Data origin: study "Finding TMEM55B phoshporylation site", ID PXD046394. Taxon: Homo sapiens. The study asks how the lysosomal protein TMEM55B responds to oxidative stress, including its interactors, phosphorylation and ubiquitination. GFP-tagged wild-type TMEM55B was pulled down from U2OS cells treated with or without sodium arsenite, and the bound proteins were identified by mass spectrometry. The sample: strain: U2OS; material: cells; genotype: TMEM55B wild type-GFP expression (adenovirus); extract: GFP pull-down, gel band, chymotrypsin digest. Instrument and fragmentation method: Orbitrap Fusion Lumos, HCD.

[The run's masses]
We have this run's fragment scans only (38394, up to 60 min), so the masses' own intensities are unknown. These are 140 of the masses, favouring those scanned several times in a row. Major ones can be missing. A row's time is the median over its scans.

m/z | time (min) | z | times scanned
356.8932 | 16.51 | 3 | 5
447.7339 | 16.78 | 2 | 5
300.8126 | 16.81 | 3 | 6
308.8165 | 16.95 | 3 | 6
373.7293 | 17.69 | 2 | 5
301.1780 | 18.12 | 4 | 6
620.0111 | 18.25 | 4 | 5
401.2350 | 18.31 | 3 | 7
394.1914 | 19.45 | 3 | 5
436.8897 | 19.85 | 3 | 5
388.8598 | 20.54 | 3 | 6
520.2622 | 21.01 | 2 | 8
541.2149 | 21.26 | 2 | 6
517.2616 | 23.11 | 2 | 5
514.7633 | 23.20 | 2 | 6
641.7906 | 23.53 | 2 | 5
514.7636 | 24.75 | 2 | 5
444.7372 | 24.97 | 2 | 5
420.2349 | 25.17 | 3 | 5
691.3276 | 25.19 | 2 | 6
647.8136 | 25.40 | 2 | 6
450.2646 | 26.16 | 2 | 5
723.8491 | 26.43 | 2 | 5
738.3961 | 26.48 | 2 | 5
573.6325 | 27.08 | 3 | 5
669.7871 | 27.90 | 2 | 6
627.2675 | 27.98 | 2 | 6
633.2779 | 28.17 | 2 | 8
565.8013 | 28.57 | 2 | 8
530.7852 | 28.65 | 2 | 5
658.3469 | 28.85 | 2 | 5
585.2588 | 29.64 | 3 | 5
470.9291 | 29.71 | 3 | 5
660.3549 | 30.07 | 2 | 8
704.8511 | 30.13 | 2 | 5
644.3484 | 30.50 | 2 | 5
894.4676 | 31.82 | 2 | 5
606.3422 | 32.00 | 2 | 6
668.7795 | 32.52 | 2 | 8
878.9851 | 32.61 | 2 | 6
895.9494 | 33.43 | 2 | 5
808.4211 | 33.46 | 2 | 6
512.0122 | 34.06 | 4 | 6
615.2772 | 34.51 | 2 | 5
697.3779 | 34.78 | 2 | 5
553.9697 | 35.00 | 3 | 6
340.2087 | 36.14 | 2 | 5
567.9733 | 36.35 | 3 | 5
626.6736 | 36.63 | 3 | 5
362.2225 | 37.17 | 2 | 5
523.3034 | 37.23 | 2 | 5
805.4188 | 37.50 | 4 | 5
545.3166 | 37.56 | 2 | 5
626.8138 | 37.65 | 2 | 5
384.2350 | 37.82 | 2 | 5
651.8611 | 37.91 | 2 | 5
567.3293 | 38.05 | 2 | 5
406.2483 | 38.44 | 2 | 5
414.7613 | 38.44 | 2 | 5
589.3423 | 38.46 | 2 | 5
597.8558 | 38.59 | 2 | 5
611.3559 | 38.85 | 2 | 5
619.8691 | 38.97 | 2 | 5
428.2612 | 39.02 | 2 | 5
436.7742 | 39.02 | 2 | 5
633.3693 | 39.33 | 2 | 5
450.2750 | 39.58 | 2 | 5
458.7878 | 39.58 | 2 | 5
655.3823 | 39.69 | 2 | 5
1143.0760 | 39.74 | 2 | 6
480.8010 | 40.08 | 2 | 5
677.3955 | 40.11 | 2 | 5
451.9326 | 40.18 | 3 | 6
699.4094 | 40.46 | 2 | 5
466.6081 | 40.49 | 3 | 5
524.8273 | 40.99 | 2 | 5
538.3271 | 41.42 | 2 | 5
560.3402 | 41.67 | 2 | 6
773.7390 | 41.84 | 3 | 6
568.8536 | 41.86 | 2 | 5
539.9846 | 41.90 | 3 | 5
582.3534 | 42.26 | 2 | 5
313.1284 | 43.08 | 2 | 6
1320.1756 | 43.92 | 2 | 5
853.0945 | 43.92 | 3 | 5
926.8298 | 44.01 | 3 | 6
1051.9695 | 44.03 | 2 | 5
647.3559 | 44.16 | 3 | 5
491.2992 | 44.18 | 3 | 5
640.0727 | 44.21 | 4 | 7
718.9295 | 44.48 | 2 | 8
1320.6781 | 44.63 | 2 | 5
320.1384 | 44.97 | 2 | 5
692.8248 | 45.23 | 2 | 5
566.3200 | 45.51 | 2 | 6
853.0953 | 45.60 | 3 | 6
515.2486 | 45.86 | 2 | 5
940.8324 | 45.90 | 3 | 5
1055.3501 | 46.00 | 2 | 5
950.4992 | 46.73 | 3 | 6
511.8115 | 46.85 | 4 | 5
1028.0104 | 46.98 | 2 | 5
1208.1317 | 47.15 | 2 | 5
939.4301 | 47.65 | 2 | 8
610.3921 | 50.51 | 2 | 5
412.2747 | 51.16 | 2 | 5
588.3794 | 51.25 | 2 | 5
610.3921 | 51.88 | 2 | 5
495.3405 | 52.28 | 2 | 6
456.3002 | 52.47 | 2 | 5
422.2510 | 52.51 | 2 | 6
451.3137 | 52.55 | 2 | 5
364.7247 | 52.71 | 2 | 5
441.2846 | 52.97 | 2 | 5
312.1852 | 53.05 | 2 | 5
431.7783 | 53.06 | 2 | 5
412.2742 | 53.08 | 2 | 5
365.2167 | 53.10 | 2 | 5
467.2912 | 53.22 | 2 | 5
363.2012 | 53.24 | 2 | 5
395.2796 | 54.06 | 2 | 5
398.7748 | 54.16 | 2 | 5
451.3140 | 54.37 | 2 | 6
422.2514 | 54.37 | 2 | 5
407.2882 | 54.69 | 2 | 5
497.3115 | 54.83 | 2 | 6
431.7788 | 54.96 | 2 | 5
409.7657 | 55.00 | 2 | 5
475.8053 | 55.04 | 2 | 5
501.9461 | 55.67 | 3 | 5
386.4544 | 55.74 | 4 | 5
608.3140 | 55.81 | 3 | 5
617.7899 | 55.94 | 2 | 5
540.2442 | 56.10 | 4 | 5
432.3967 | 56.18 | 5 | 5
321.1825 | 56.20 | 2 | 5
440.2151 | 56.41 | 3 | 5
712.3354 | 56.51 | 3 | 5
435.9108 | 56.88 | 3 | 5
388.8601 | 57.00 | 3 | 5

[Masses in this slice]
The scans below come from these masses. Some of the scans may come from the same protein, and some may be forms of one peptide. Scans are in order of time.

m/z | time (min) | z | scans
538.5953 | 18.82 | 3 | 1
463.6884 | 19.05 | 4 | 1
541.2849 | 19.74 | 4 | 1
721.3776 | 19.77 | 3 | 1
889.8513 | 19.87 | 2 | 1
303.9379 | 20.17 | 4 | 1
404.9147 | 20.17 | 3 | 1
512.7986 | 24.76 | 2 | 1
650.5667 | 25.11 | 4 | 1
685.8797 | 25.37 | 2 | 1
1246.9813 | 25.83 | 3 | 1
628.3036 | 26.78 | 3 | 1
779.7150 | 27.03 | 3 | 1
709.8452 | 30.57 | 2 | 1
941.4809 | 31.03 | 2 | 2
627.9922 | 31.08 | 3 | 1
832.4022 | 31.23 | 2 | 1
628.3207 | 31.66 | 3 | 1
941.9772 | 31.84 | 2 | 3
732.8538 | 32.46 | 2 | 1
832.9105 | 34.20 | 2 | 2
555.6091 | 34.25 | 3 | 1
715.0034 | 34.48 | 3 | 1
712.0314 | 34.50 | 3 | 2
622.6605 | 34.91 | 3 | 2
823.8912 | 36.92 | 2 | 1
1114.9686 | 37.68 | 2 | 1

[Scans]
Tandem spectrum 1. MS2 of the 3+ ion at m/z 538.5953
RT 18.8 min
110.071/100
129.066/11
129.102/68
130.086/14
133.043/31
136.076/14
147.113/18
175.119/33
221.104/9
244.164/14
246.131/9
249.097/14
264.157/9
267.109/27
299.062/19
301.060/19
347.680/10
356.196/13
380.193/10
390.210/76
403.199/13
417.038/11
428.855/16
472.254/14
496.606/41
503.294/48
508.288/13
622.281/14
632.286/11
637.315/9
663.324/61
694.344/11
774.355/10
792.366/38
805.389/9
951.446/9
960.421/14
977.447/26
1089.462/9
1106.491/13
Peak labels: immonium H = 110.07, immonium C(cam) = 133.04, y1 = 175.12, int(EH-H2O) = 249.10, int(EH) = 267.11, b6²⁺ = 347.68, int(IEH) = 380.19, y3 = 390.21, b7-NH3²⁺ = 403.20, y4 = 503.29, b4 = 508.29, y10²⁺ = 622.28, y5 = 663.32, y6-H2O = 774.36, y6 = 792.37, b7-NH3 = 805.39, b8 = 951.45, y8-NH3 = 960.42, y8 = 977.45, y9-NH3 = 1089.46, y9 = 1106.49
Peptide call: KIEHEGQEC[+57.0215]LSQR - high

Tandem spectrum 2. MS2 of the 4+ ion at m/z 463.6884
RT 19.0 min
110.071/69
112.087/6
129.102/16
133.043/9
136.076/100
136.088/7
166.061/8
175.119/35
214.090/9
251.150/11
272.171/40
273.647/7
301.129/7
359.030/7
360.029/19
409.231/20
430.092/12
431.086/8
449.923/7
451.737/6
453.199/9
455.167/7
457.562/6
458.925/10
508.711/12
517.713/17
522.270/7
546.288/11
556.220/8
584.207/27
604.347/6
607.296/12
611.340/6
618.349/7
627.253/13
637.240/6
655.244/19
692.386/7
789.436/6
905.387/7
Peak labels: immonium H = 110.07, immonium R-NH3 = 112.09, immonium Y = 136.08, y1 = 175.12, y2 = 272.17, y4²⁺ = 273.65, b2 = 301.13, y3 = 409.23, y7²⁺ = 453.20, b4 = 455.17, y8-H2O²⁺ = 508.71, y8²⁺ = 517.71, y4 = 546.29, b5 = 584.21, a6 = 627.25, b6-H2O = 637.24, b6 = 655.24, y7 = 905.39
Peptide call: HYN[-17.0265]GEAYEDDEHHPR - medium

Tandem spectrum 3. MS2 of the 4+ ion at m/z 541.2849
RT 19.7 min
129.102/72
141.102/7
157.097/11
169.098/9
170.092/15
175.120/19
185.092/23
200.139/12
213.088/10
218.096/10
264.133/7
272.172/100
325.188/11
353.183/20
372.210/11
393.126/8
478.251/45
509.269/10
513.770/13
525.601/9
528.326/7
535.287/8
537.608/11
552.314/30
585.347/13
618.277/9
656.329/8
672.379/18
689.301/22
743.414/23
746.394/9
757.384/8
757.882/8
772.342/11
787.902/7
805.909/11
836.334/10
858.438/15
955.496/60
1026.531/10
Peak labels: int(PA-CO) = 141.10, int(PS-CO) = 157.10, int(PA) = 169.10, y1 = 175.12, int(PS) = 185.09, b2 = 200.14, int(PD) = 213.09, b7²⁺ = 325.19, int(PSPA) = 353.18, y7²⁺ = 372.21, y9²⁺ = 478.25, b11-H2O²⁺ = 509.27, y10²⁺ = 513.77, y4 = 528.33, b6-NH3 = 535.29, y16³⁺ = 537.61, b6 = 552.31, y5 = 585.35, y13-H2O²⁺ = 656.33, y6 = 672.38, y7 = 743.41, y15²⁺ = 757.38, y15²⁺ iso1 = 757.88, y16²⁺ = 805.91, y8 = 858.44, y9 = 955.50, y10 = 1026.53
Peptide call: AKPSPAPPSTTTAPDASGPQKR - high

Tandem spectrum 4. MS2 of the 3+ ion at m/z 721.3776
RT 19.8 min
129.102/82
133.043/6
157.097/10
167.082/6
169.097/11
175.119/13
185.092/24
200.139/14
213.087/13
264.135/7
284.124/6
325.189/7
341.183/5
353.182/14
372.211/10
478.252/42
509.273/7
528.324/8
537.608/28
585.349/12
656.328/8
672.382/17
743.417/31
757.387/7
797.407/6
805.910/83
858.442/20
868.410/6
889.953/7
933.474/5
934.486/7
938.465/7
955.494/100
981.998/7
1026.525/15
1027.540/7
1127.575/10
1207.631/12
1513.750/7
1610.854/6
Same neutral mass as scan 3, at another charge and at about the same time. Recurring here: scan 3's y7, y7²⁺, y8, y9, y9²⁺, y10, y15²⁺ and y16²⁺.
Peak labels: int(PS-CO) = 157.10, int(PS-H2O) = 167.08, int(PA) = 169.10, y1 = 175.12, int(PS) = 185.09, b2 = 200.14, int(PD) = 213.09, int(APD) = 284.12, b7²⁺ = 325.19, int(PSPA) = 353.18, y7²⁺ = 372.21, y9²⁺ = 478.25, b11-H2O²⁺ = 509.27, y4 = 528.32, y5 = 585.35, y13-H2O²⁺ = 656.33, y6 = 672.38, y7 = 743.42, y15²⁺ = 757.39, y16-NH3²⁺ = 797.41, y16²⁺ = 805.91, y8 = 858.44, y18²⁺ = 889.95, y19²⁺ = 933.47, b10 = 934.49, y9-NH3 = 938.47, y9 = 955.49, y20²⁺ = 982.00, y10 = 1026.53, y11 = 1127.58, b13 = 1207.63, y15 = 1513.75
Peptide call: AKPSPAPPSTTTAPDASGPQKR - high

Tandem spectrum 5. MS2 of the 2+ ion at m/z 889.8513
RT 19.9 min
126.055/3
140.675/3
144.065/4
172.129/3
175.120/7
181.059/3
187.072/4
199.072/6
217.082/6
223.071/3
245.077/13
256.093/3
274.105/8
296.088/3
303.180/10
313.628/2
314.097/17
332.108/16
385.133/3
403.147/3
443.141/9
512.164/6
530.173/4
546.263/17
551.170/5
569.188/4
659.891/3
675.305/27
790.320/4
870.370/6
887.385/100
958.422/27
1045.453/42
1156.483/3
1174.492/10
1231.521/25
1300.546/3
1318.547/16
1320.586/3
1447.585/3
Peak labels: y1 = 175.12, int(GE) = 187.07, b2-H2O = 199.07, b2 = 217.08, int(DE) = 245.08, int(ESG-H2O) = 256.09, int(ESG) = 274.11, y3 = 303.18, b3-H2O = 314.10, b3 = 332.11, int(ESGE) = 403.15, b4-H2O = 443.14, b5-H2O = 530.17, y6 = 546.26, y7 = 675.31, y9-NH3 = 870.37, y9 = 887.39, y10 = 958.42, y11 = 1045.45, y12-H2O = 1156.48, y12 = 1174.49, y13 = 1231.52, y14-H2O = 1300.55, y14 = 1318.55, y15 = 1447.59
Peptide call: ESDESGESAPDEGGEGAR - high

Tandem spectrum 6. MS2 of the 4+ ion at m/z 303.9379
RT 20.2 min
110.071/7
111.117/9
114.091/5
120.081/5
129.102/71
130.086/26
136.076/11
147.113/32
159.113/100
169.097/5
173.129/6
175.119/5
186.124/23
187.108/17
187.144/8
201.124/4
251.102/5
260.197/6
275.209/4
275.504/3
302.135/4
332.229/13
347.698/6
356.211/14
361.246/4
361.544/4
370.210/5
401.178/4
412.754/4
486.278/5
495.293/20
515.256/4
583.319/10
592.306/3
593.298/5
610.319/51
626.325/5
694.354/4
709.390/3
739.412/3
Peak labels: y1-H2O = 129.10, y1-NH3 = 130.09, y1 = 147.11, y2 = 260.20, b9³⁺ = 356.21, y3 = 361.25, b6²⁺ = 370.21, y7-H2O²⁺ = 412.75, y8²⁺ = 486.28, b6 = 739.41
Peptide call: IKEDRPITIK - high
Another precursor seems to contribute: LSVDYGKK, 3+, precursor 303.84. Ions: b2 = 201.12, y2 = 275.21, y3 = 332.23, y4 = 495.29, y5 = 610.32, y6 = 709.39

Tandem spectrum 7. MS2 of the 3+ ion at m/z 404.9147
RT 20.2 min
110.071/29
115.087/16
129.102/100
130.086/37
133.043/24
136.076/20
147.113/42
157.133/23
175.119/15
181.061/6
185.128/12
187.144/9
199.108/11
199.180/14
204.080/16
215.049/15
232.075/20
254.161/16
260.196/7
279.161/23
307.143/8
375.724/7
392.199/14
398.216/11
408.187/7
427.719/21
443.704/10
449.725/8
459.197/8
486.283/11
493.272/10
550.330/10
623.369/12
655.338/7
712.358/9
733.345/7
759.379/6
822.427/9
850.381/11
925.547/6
The same neutral mass as scan 6, at another charge and at about the same time. The peaks in common include scan 6's y1, y2 and y8²⁺.
Peak labels: y1-H2O = 129.10, y1-NH3 = 130.09, y1 = 147.11, y2 = 260.20, y8²⁺ = 486.28, y9²⁺ = 550.33
Peptide call: IKEDRPITIK - fairly high

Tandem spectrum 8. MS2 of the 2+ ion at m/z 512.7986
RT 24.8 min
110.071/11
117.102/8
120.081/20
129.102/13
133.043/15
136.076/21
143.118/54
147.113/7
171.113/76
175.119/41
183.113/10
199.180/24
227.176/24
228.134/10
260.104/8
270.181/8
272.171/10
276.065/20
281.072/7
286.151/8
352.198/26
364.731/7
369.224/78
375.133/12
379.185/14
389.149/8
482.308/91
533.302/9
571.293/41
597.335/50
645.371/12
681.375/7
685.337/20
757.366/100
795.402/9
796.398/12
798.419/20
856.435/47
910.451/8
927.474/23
Peak labels: y1 = 175.12, a2 = 199.18, b2 = 227.18, y5²⁺ = 286.15, y5 = 571.29, y6 = 685.34, y7 = 798.42
Peptide call: LLLNPGNQR - high

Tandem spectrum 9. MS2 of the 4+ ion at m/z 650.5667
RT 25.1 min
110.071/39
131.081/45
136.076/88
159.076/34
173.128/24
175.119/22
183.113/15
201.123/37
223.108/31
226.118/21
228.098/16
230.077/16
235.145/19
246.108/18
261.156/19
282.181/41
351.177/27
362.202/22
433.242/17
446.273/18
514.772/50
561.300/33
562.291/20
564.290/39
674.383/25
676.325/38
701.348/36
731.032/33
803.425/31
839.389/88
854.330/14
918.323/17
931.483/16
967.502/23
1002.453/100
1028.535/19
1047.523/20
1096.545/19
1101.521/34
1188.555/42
Peak labels: immonium H = 110.07, a2 = 131.08, immonium Y = 136.08, b2 = 159.08, y1 = 175.12, int(PGA) = 226.12, b3-H2O = 228.10, b3 = 246.11, y6²⁺ = 351.18, y5 = 564.29, y6 = 701.35, y21³⁺ = 731.03, y19²⁺ = 967.50, y20²⁺ = 1047.52
Peptide call: SASYPC[+57.0215]AAPRPGAPETTALHGGFQR - fairly high
Another precursor seems to contribute: ISVYYNEATGGK, 2+, precursor 651.32. Ions: b2 = 201.12, y3 = 261.16, y4 = 362.20, y5 = 433.24, y7 = 676.33, y8 = 839.39, y9 = 1002.45, y10 = 1101.52, y11 = 1188.56

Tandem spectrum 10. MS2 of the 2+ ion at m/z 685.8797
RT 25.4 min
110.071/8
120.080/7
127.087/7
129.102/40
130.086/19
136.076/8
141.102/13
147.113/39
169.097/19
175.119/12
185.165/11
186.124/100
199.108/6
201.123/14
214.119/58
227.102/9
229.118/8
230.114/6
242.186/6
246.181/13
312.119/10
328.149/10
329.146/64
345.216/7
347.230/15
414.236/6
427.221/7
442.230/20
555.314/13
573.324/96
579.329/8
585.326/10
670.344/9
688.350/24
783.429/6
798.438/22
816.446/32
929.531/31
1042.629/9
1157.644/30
Peak labels: y1-H2O = 129.10, y1-NH3 = 130.09, y1 = 147.11, a2 = 186.12, int(PE-CO) = 199.11, int(TV) = 201.12, b2 = 214.12, int(PE) = 227.10, int(DI) = 229.12, int(LK) = 242.19, y2 = 246.18, b3-NH3 = 312.12, int(PET) = 328.15, b3 = 329.15, y3 = 347.23, a4 = 414.24, int(PETV) = 427.22, b4 = 442.23, b5 = 555.31, y5 = 573.32, y10²⁺ = 579.33, y6-H2O = 670.34, y6 = 688.35, b7 = 798.44, y7 = 816.45, y8 = 929.53, y10 = 1157.64
Peptide call: NVDILKDPETVK - high

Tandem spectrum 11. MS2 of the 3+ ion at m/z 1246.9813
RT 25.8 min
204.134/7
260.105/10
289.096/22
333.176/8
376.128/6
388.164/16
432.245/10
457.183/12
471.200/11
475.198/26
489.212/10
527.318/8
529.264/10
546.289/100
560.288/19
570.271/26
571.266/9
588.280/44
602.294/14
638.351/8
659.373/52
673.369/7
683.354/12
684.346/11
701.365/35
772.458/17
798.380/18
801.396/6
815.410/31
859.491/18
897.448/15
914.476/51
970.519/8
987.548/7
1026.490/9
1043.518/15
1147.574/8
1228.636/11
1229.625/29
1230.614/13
Peak labels: y2 = 204.13, int(C[+57.0215]QS) = 376.13, int(INC[+57.0215]) = 388.16, y4 = 432.25, int(VC[+57.0215]QS) = 475.20, int(C[+57.0215]QSL) = 489.21, y5-NH3 = 529.26, y5 = 546.29, y6 = 659.37, y7 = 772.46, y8 = 859.49, y9-NH3 = 970.52, y9 = 987.55, y10 = 1147.57, y11-H2O = 1228.64, y11-NH3 = 1229.63
Peptide call: AELPPPYTAIASPDASGIPVINC[+57.0215]RVC[+57.0215]QSLINLDGK picked at isotope +2 - low

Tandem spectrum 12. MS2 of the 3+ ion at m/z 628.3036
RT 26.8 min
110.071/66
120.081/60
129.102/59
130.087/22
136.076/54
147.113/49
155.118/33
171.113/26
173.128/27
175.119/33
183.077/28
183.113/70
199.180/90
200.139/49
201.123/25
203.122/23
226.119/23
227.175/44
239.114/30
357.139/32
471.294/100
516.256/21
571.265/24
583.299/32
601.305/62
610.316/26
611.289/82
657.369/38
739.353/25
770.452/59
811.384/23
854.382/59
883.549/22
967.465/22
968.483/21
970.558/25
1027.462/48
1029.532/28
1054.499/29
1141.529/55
Peak labels: immonium F = 120.08, y1-H2O = 129.10, y1-NH3 = 130.09, y1 = 147.11, a2 = 200.14, y9²⁺ = 571.27, y4 = 610.32, y5 = 739.35, y6 = 854.38, y7 = 967.47, y8 = 1054.50, y9 = 1141.53
Peptide call: QVQGSEISSIDEFC[+57.0215]RK - fairly high

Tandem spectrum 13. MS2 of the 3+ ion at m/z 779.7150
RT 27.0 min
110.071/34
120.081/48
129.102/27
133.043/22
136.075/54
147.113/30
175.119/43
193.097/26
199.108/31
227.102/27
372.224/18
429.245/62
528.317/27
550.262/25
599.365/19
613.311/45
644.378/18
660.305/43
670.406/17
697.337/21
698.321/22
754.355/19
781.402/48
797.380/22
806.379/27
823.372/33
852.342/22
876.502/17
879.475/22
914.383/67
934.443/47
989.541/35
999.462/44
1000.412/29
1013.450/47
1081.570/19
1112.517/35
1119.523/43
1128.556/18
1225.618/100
Peak labels: immonium H = 110.07, immonium F = 120.08, y1-H2O = 129.10, immonium C(cam) = 133.04, y1 = 147.11, int(PE-CO) = 199.11, int(PE) = 227.10, y3 = 372.22, y4 = 429.25, y5 = 528.32, b5 = 550.26, y13²⁺ = 613.31, b13²⁺ = 698.32, b7 = 754.36, b8 = 914.38, b9 = 1013.45, b10 = 1112.52, y12 = 1128.56, y13 = 1225.62
Peptide call: SPHEVFGC[+57.0215]VVPEGGSQAAVGPQK - high

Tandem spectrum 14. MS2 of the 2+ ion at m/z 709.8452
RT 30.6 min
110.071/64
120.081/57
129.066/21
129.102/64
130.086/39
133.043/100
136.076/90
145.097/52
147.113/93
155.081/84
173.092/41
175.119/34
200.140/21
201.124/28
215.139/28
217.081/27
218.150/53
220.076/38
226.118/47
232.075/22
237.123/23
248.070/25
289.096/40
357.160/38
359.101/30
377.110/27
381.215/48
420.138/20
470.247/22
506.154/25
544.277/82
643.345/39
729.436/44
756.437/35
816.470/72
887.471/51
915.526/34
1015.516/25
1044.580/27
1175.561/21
Peak labels: y1-H2O = 129.10, y1-NH3 = 130.09, immonium C(cam) = 133.04, immonium Y = 136.08, a2 = 145.10, y1 = 147.11, b2-H2O = 155.08, b2 = 173.09, y2-H2O = 200.14, y2-NH3 = 201.12, y2 = 218.15, b3-H2O = 226.12, int(AC[+57.0215]) = 232.08, int(C[+57.0215]Q) = 289.10, y3 = 381.22, int(C[+57.0215]QM) = 420.14, y4 = 544.28, y5 = 643.35, y6 = 756.44, y7 = 887.47, y9 = 1175.56
Peptide call: ATAC[+57.0215]QMLVYYAK - high

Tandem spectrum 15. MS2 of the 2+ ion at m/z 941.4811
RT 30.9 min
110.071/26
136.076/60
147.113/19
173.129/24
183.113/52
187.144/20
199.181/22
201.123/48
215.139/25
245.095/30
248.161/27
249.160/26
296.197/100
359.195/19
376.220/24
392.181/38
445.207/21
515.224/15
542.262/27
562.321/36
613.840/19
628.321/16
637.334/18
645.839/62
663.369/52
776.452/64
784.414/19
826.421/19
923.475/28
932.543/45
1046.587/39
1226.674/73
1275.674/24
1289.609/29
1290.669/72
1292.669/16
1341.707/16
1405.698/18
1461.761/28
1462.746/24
Peak labels: immonium Y = 136.08, y1 = 147.11, a2 = 173.13, b2-H2O = 183.11, int(TL-CO) = 187.14, b2 = 201.12, int(TL) = 215.14, int(PM[+15.9949]) = 245.10, y2 = 248.16, b3-H2O = 296.20, y3-NH3 = 359.20, y3 = 376.22, int(LYD) = 392.18, y5 = 562.32, y12-CH4SO²⁺ = 613.84, y12-NH3²⁺ = 637.33, y12²⁺ = 645.84, y6 = 663.37, y7 = 776.45, y9 = 932.54, y10 = 1046.59, y12-CH4SO = 1226.67, y12 = 1290.67, y13-CH4SO = 1341.71, y13 = 1405.70
Peptide call: VTLYDPM[+15.9949]NGVLTSVQTK - high

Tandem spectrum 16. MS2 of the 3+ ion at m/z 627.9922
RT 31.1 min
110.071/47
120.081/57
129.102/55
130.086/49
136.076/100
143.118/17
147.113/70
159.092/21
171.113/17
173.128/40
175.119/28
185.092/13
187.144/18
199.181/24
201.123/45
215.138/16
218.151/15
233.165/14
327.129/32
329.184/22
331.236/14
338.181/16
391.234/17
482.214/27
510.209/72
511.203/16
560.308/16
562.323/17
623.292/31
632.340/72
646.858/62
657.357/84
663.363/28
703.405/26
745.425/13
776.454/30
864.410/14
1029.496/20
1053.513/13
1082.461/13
Same neutral mass as scan 15, in a different charge state and at about the same time. Recurring here: that scan's b2, y1, y5, y6 and y7.
Peak labels: y1-H2O = 129.10, y1-NH3 = 130.09, immonium Y = 136.08, y1 = 147.11, a2 = 173.13, b2 = 201.12, int(VQT) = 329.18, y5 = 562.32, y6 = 663.36, y7 = 776.45
Peptide call: VTLYDPM[+15.9949]NGVLTSVQTK - fairly high

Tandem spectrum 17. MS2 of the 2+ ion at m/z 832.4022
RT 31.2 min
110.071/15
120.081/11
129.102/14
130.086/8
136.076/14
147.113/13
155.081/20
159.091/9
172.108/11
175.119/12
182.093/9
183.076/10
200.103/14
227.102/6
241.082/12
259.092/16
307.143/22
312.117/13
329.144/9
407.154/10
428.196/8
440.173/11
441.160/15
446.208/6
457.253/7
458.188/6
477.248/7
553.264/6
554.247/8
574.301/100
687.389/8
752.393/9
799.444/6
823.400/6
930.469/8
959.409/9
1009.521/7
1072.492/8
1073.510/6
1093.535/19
Peak labels: y1-H2O = 129.10, y1-NH3 = 130.09, immonium Y = 136.08, y1 = 147.11, int(PG) = 155.08, a2 = 172.11, b2-H2O = 182.09, b2-NH3 = 183.08, b2 = 200.10, int(EE-H2O) = 241.08, int(EE) = 259.09, y2 = 307.14, b3-NH3 = 312.12, b3 = 329.14, int(YEN) = 407.15, int(PGLC[+57.0215]) = 428.20, b4-H2O = 440.17, b4-NH3 = 441.16, b4 = 458.19, y4 = 477.25, b5-H2O = 553.26, b5-NH3 = 554.25, y5 = 574.30, y6 = 687.39, parent-H2O²⁺ = 823.40, y8 = 930.47, b8-H2O = 959.41, b9-H2O = 1072.49, y9 = 1093.54
Peptide call: QAEEIYENIPGLC[+57.0215]K - high

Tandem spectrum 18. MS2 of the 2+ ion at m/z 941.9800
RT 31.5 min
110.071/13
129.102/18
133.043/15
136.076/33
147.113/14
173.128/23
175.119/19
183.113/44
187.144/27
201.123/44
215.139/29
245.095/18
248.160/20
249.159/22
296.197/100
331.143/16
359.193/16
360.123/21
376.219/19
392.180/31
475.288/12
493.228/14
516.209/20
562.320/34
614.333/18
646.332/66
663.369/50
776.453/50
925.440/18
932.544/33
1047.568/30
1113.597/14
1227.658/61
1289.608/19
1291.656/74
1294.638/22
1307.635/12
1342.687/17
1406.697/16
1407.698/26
Against scan 16, this peptide measures about 0.99 Da heavier. Shared peaks include that scan's b2, y1, y5, y6 and y7.
Peak labels: y1-H2O = 129.10, immonium Y = 136.08, y1 = 147.11, a2 = 173.13, b2-H2O = 183.11, int(TL-CO) = 187.14, b2 = 201.12, int(TL) = 215.14, int(PM[+15.9949]) = 245.10, y2 = 248.16, b3-H2O = 296.20, y3-NH3 = 359.19, int(DPM[+15.9949]) = 360.12, y3 = 376.22, int(LYD) = 392.18, y4 = 475.29, int(TLYD) = 493.23, int(PM[+15.9949]N[+0.9840]GV) = 516.21, y5 = 562.32, y12-CH4SO²⁺ = 614.33, y12²⁺ = 646.33, y6 = 663.37, y7 = 776.45, y9 = 932.54, y10 = 1047.57, y12-CH4SO = 1227.66, y12 = 1291.66, y13-CH4SO = 1342.69, y13 = 1406.70, y13 iso1 = 1407.70
Peptide call: VTLYDPM[+15.9949]N[+0.9840]GVLTSVQTK - high

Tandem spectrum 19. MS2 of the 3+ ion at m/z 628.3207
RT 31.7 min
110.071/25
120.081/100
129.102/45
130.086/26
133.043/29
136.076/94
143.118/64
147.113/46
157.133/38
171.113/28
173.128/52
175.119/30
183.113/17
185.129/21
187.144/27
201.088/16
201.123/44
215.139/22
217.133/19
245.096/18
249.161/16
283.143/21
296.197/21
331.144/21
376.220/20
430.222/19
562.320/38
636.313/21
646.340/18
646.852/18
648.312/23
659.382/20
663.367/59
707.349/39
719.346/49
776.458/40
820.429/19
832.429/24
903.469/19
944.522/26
The same neutral mass as scan 18, at another charge and at about the same time. Shared peaks include that scan's b2, y1, y3, y5, y6 and y7.
Peak labels: y1-H2O = 129.10, y1-NH3 = 130.09, immonium Y = 136.08, y1 = 147.11, a2 = 173.13, b2-H2O = 183.11, b2 = 201.12, b3-H2O = 296.20, y3 = 376.22, y5 = 562.32, y6 = 663.37, y7 = 776.46
Peptide call: VTLYDPM[+15.9949]N[+0.9840]GVLTSVQTK - fairly high

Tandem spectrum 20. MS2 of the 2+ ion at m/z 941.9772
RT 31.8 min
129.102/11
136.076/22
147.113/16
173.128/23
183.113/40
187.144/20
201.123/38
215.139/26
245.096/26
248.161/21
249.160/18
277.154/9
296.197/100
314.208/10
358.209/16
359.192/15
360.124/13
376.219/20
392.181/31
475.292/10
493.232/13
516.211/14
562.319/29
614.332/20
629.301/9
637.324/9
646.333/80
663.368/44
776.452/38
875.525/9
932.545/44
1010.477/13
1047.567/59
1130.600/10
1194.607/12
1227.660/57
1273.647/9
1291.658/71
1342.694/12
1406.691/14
The same neutral mass as scan 19, in a different charge state and at about the same time. Recurring here: that scan's b2, y1, y3, y5, y6 and y7.
Peak labels: y1-H2O = 129.10, immonium Y = 136.08, y1 = 147.11, a2 = 173.13, b2-H2O = 183.11, int(TL-CO) = 187.14, b2 = 201.12, int(TL) = 215.14, int(PM[+15.9949]) = 245.10, y2 = 248.16, int(LY-CO) = 249.16, int(LY) = 277.15, b3-H2O = 296.20, b3 = 314.21, y3-H2O = 358.21, y3-NH3 = 359.19, int(DPM[+15.9949]) = 360.12, y3 = 376.22, int(LYD) = 392.18, y4 = 475.29, int(TLYD) = 493.23, int(PM[+15.9949]N[+0.9840]GV) = 516.21, y5 = 562.32, y12-CH4SO²⁺ = 614.33, int(PM[+15.9949]N[+0.9840]GVL) = 629.30, y12-H2O²⁺ = 637.32, y12²⁺ = 646.33, y6 = 663.37, y7 = 776.45, y8 = 875.53, y9 = 932.55, y10 = 1047.57, y11-CH4SO = 1130.60, y11 = 1194.61, y12-CH4SO = 1227.66, y12-H2O = 1273.65, y12 = 1291.66, y13-CH4SO = 1342.69, y13 = 1406.69
Peptide call: VTLYDPM[+15.9949]N[+0.9840]GVLTSVQTK - high

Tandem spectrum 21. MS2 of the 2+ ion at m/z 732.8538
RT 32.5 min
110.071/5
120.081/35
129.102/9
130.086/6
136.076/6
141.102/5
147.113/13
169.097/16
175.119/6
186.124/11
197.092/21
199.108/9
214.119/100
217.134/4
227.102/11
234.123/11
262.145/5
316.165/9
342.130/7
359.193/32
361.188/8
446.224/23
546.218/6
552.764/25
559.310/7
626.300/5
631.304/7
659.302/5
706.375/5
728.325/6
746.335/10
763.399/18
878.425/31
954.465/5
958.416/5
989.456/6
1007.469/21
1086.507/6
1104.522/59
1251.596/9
Peak labels: immonium F = 120.08, y1-H2O = 129.10, y1-NH3 = 130.09, y1 = 147.11, a2 = 186.12, b2-NH3 = 197.09, int(PE-CO) = 199.11, b2 = 214.12, int(PE) = 227.10, int(PEN[+0.9840]) = 342.13, y3 = 359.19, b3 = 361.19, y4 = 446.22, int(PEN[+0.9840]GF) = 546.22, y10²⁺ = 552.76, y5 = 559.31, y11²⁺ = 626.30, int(PEN[+0.9840]GFL) = 659.30, y6 = 706.38, y7 = 763.40, y8 = 878.43, y9-H2O = 989.46, y9 = 1007.47, y10-H2O = 1086.51, y10 = 1104.52, y11 = 1251.60
Peptide call: VNFPEN[+0.9840]GFLSPDK - high

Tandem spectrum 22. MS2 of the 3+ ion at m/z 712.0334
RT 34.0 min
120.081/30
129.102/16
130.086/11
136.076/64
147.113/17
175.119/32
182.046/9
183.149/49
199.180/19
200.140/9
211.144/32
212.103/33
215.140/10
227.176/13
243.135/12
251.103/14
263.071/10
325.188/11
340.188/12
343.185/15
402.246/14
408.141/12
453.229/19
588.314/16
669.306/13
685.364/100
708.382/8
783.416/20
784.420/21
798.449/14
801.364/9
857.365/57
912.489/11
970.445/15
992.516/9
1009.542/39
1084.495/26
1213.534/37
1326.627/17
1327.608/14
Peak labels: immonium F = 120.08, immonium Y = 136.08, y1 = 175.12, int(LP-CO) = 183.15, a2 = 199.18, int(LP) = 211.14, int(PN) = 212.10, b2 = 227.18, int(PNL) = 325.19, y6²⁺ = 343.19, y3 = 402.25, y5 = 588.31, y6 = 685.36, y7 = 798.45, y8 = 912.49, y9-NH3 = 992.52, y9 = 1009.54
Peptide call: LLSSGFEEVYPNLPADVQR - fairly high

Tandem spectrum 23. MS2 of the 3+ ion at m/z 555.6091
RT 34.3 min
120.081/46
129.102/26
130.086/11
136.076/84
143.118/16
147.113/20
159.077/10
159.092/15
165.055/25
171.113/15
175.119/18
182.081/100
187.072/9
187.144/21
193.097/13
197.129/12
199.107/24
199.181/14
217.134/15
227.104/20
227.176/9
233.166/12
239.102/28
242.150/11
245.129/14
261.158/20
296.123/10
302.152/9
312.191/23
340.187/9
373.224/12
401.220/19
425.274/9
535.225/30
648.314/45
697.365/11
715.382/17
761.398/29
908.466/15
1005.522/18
Peak labels: immonium F = 120.08, a2 = 143.12, b2 = 171.11, y1 = 175.12, b3 = 242.15, y4 = 535.23, y5 = 648.31, y6 = 761.40, y7 = 908.47, y8 = 1005.52
Peptide call: VAAAESMPFLLEC[+57.0215]AR - high

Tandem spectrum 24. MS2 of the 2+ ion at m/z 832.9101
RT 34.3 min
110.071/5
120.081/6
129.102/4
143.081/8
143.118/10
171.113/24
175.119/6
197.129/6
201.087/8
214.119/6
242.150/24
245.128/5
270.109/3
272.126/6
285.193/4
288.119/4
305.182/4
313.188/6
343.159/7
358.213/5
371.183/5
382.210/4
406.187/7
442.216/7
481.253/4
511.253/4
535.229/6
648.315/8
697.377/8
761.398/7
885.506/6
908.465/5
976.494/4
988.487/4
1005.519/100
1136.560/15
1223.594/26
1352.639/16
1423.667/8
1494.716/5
Same neutral mass as scan 23, in a different charge state and at about the same time. The peaks in common include that scan's b2, b3, y1, y4, y5, y6, y7 and y8.
Peak labels: immonium F = 120.08, int(AA) = 143.08, a2 = 143.12, b2 = 171.11, y1 = 175.12, int(AE) = 201.09, int(AAA) = 214.12, b3 = 242.15, int(PF) = 245.13, int(AES-H2O) = 270.11, int(AAE) = 272.13, a4 = 285.19, int(AES) = 288.12, b4 = 313.19, int(AAAE) = 343.16, int(PFL) = 358.21, y3 = 406.19, b6-H2O = 511.25, y4 = 535.23, y5 = 648.32, y6 = 761.40, y7 = 908.47, y8-NH3 = 988.49, y8 = 1005.52, y9 = 1136.56, y10 = 1223.59, y11 = 1352.64, y12 = 1423.67, y13 = 1494.72
Peptide call: VAAAESMPFLLEC[+57.0215]AR - high

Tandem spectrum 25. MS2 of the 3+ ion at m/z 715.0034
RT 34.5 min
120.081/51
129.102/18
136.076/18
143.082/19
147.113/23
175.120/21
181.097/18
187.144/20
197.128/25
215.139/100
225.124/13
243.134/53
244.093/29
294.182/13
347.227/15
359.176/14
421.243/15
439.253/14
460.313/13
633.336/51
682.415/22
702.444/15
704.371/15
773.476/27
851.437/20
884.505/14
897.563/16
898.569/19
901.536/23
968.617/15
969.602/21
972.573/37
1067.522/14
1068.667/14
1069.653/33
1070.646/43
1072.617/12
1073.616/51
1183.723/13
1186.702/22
Peak labels: immonium F = 120.08, y1-H2O = 129.10, b2 = 143.08, y1 = 147.11, y5 = 633.34, y6 = 704.37, y7 = 851.44, y9 = 1067.52
Peptide call: AAAC[+57.0215]TTLGQMATDFAPNFQK - fairly high

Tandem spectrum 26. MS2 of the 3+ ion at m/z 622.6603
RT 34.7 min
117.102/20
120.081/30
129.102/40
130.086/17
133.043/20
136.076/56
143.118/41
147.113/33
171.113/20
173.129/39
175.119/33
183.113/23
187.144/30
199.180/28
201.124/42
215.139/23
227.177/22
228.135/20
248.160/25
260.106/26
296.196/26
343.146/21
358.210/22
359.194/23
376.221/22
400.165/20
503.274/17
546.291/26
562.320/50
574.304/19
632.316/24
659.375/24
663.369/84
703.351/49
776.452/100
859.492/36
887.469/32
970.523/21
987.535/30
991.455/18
Relative to scan 15, the neutral mass is about 15.99 Da lighter. Recurring here: that scan's b2, y1, y2, y3, y5, y6 and y7.
Peak labels: y1-H2O = 129.10, y1-NH3 = 130.09, immonium Y = 136.08, y1 = 147.11, a2 = 173.13, b2-H2O = 183.11, int(TL-CO) = 187.14, b2 = 201.12, int(TL) = 215.14, int(VQ) = 228.14, y2 = 248.16, b3-H2O = 296.20, int(PMN) = 343.15, y3-H2O = 358.21, y3-NH3 = 359.19, y3 = 376.22, int(PMNG) = 400.17, y5 = 562.32, y6 = 663.37, y7 = 776.45, b9 = 991.46
Peptide call: VTLYDPMNGVLTSVQTK - high
Another precursor seems to contribute: AVC[+57.0215]MLSNTTAIAEAWAR, 3+, precursor 622.31. Ions: b2 = 171.11, y1 = 175.12, y4 = 503.27, y5 = 632.32, y6 = 703.35, y8 = 887.47

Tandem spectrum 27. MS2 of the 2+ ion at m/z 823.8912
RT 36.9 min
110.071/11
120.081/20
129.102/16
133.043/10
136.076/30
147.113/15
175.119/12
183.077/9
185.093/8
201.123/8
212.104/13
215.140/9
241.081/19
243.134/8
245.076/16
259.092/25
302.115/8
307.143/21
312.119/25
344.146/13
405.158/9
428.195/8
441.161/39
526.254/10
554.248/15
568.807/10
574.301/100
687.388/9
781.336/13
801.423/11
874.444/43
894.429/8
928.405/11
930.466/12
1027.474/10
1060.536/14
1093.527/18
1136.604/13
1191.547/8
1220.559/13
Compared with scan 17, this peptide measures about 17.02 Da lighter. Recurring here: scan 17's y1, y2, y5, y6, y8 and y9. Moved by the same mass: that scan's b2 to 183.08, b3 to 312.12, b4 to 441.16.
Peak labels: y1-H2O = 129.10, immonium C(cam) = 133.04, immonium Y = 136.08, y1 = 147.11, b2 = 183.08, int(EI-CO) = 215.14, int(EE-H2O) = 241.08, int(EI) = 243.13, int(EE) = 259.09, y2 = 307.14, b3 = 312.12, int(PGLC[+57.0215]) = 428.20, b4 = 441.16, a5 = 526.25, b5 = 554.25, y5 = 574.30, y6 = 687.39, y7 = 801.42, y8 = 930.47, y9 = 1093.53
Peptide call: [-17.0265]-QAEEIYENIPGLC[+57.0215]K - high

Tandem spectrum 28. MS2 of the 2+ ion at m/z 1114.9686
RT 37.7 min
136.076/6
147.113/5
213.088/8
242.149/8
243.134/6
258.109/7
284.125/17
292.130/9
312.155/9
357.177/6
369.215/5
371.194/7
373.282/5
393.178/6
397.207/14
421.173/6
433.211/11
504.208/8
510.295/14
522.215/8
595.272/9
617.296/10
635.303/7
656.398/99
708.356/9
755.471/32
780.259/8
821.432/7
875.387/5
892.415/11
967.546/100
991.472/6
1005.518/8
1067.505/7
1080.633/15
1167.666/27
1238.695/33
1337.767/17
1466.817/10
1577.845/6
Peak labels: b11-H2O²⁺ = 595.27, y6 = 780.26
Peptide call: [-17.0265]-QM[+15.9949]SVPGIFNPHEIPEEMC[+57.0215]D - low or GTWEELC[+57.0215]NSC[+57.0215]EMENEVLK picked at isotope +1 - very low or [-17.0265]-QMSVPGIFNPHEIPEEM[+15.9949]C[+57.0215]D - very low
Another precursor seems to contribute: GAIETYQEVASLPDVPADLLK, 2+, precursor 1115.08. Ions: y1 = 147.11, b3 = 242.15, b4 = 371.19, y3 = 373.28, b6 = 635.30, y6 = 656.40, y7 = 755.47, y9 = 967.55, b9 = 991.47, y10 = 1080.63, y11 = 1167.67, y12 = 1238.70, y13 = 1337.77, y14 = 1466.82

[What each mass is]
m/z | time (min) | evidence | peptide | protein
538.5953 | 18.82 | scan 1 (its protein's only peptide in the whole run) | KIEHEGQEC[+57.0215]LSQR | ASPM (rests on one peptide)
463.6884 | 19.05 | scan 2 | HYN[-17.0265]GEAYEDDEHHPR (uncertain) | DNAJA1, if the peptide is right
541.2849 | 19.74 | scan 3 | AKPSPAPPSTTTAPDASGPQKR | PEX19
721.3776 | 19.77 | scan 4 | AKPSPAPPSTTTAPDASGPQKR | PEX19
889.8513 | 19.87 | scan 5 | ESDESGESAPDEGGEGAR | ATG9A
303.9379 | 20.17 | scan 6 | IKEDRPITIK | VPS28
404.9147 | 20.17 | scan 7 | IKEDRPITIK | VPS28
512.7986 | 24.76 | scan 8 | LLLNPGNQR | YES1
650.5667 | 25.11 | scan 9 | SASYPC[+57.0215]AAPRPGAPETTALHGGFQR | ATG9A
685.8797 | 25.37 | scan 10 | NVDILKDPETVK | XPO1
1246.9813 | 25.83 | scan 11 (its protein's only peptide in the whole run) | AELPPPYTAIASPDASGIPVINC[+57.0215]RVC[+57.0215]QSLINLDGK picked at isotope +2 (uncertain) | PIP4P2, if the peptide is right (rests on one peptide)
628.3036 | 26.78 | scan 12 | QVQGSEISSIDEFC[+57.0215]RK | VPS28
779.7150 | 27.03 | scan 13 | SPHEVFGC[+57.0215]VVPEGGSQAAVGPQK | EZHIP
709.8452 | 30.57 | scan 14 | ATAC[+57.0215]QMLVYYAK | RANBP6
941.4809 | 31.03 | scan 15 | VTLYDPM[+15.9949]NGVLTSVQTK | NEDD4
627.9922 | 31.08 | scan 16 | VTLYDPM[+15.9949]NGVLTSVQTK | NEDD4
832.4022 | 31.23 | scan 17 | QAEEIYENIPGLC[+57.0215]K | RANBP6
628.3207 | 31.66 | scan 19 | VTLYDPM[+15.9949]N[+0.9840]GVLTSVQTK | NEDD4
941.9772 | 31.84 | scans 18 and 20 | VTLYDPM[+15.9949]N[+0.9840]GVLTSVQTK | NEDD4
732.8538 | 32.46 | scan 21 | VNFPEN[+0.9840]GFLSPDK | DNAJA1
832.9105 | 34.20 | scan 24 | VAAAESMPFLLEC[+57.0215]AR | RANBP6
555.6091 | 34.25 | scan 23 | VAAAESMPFLLEC[+57.0215]AR | RANBP6
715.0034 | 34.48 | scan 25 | AAAC[+57.0215]TTLGQMATDFAPNFQK | RANBP6
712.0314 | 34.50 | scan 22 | LLSSGFEEVYPNLPADVQR | RANBP6
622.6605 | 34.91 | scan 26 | VTLYDPMNGVLTSVQTK | NEDD4
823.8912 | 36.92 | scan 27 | [-17.0265]-QAEEIYENIPGLC[+57.0215]K | RANBP6
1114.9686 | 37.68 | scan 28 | [-17.0265]-QM[+15.9949]SVPGIFNPHEIPEEMC[+57.0215]D (uncertain) | XPO1, if the peptide is right

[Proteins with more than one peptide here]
- Scans 5 and 9: 2 peptides of Autophagy-related protein 9A (ATG9A, Q7Z3C6). These scans cover residues 734-751 and 759-783 of its 839 residues.
- Scans 6, 7 and 12: 2 peptides of Vacuolar protein sorting-associated protein 28 homolog (VPS28, Q9UK41). These scans cover residues 83-98 and 110-119 of its 221 residues.
- Scans 14, 17, 22, 23, 24, 25 and 27: 5 peptides of Ran-binding protein 6 (RANBP6, O60518). These scans cover residues 36-49, 77-95, 425-444, 687-698 and 729-743 of its 1105 residues.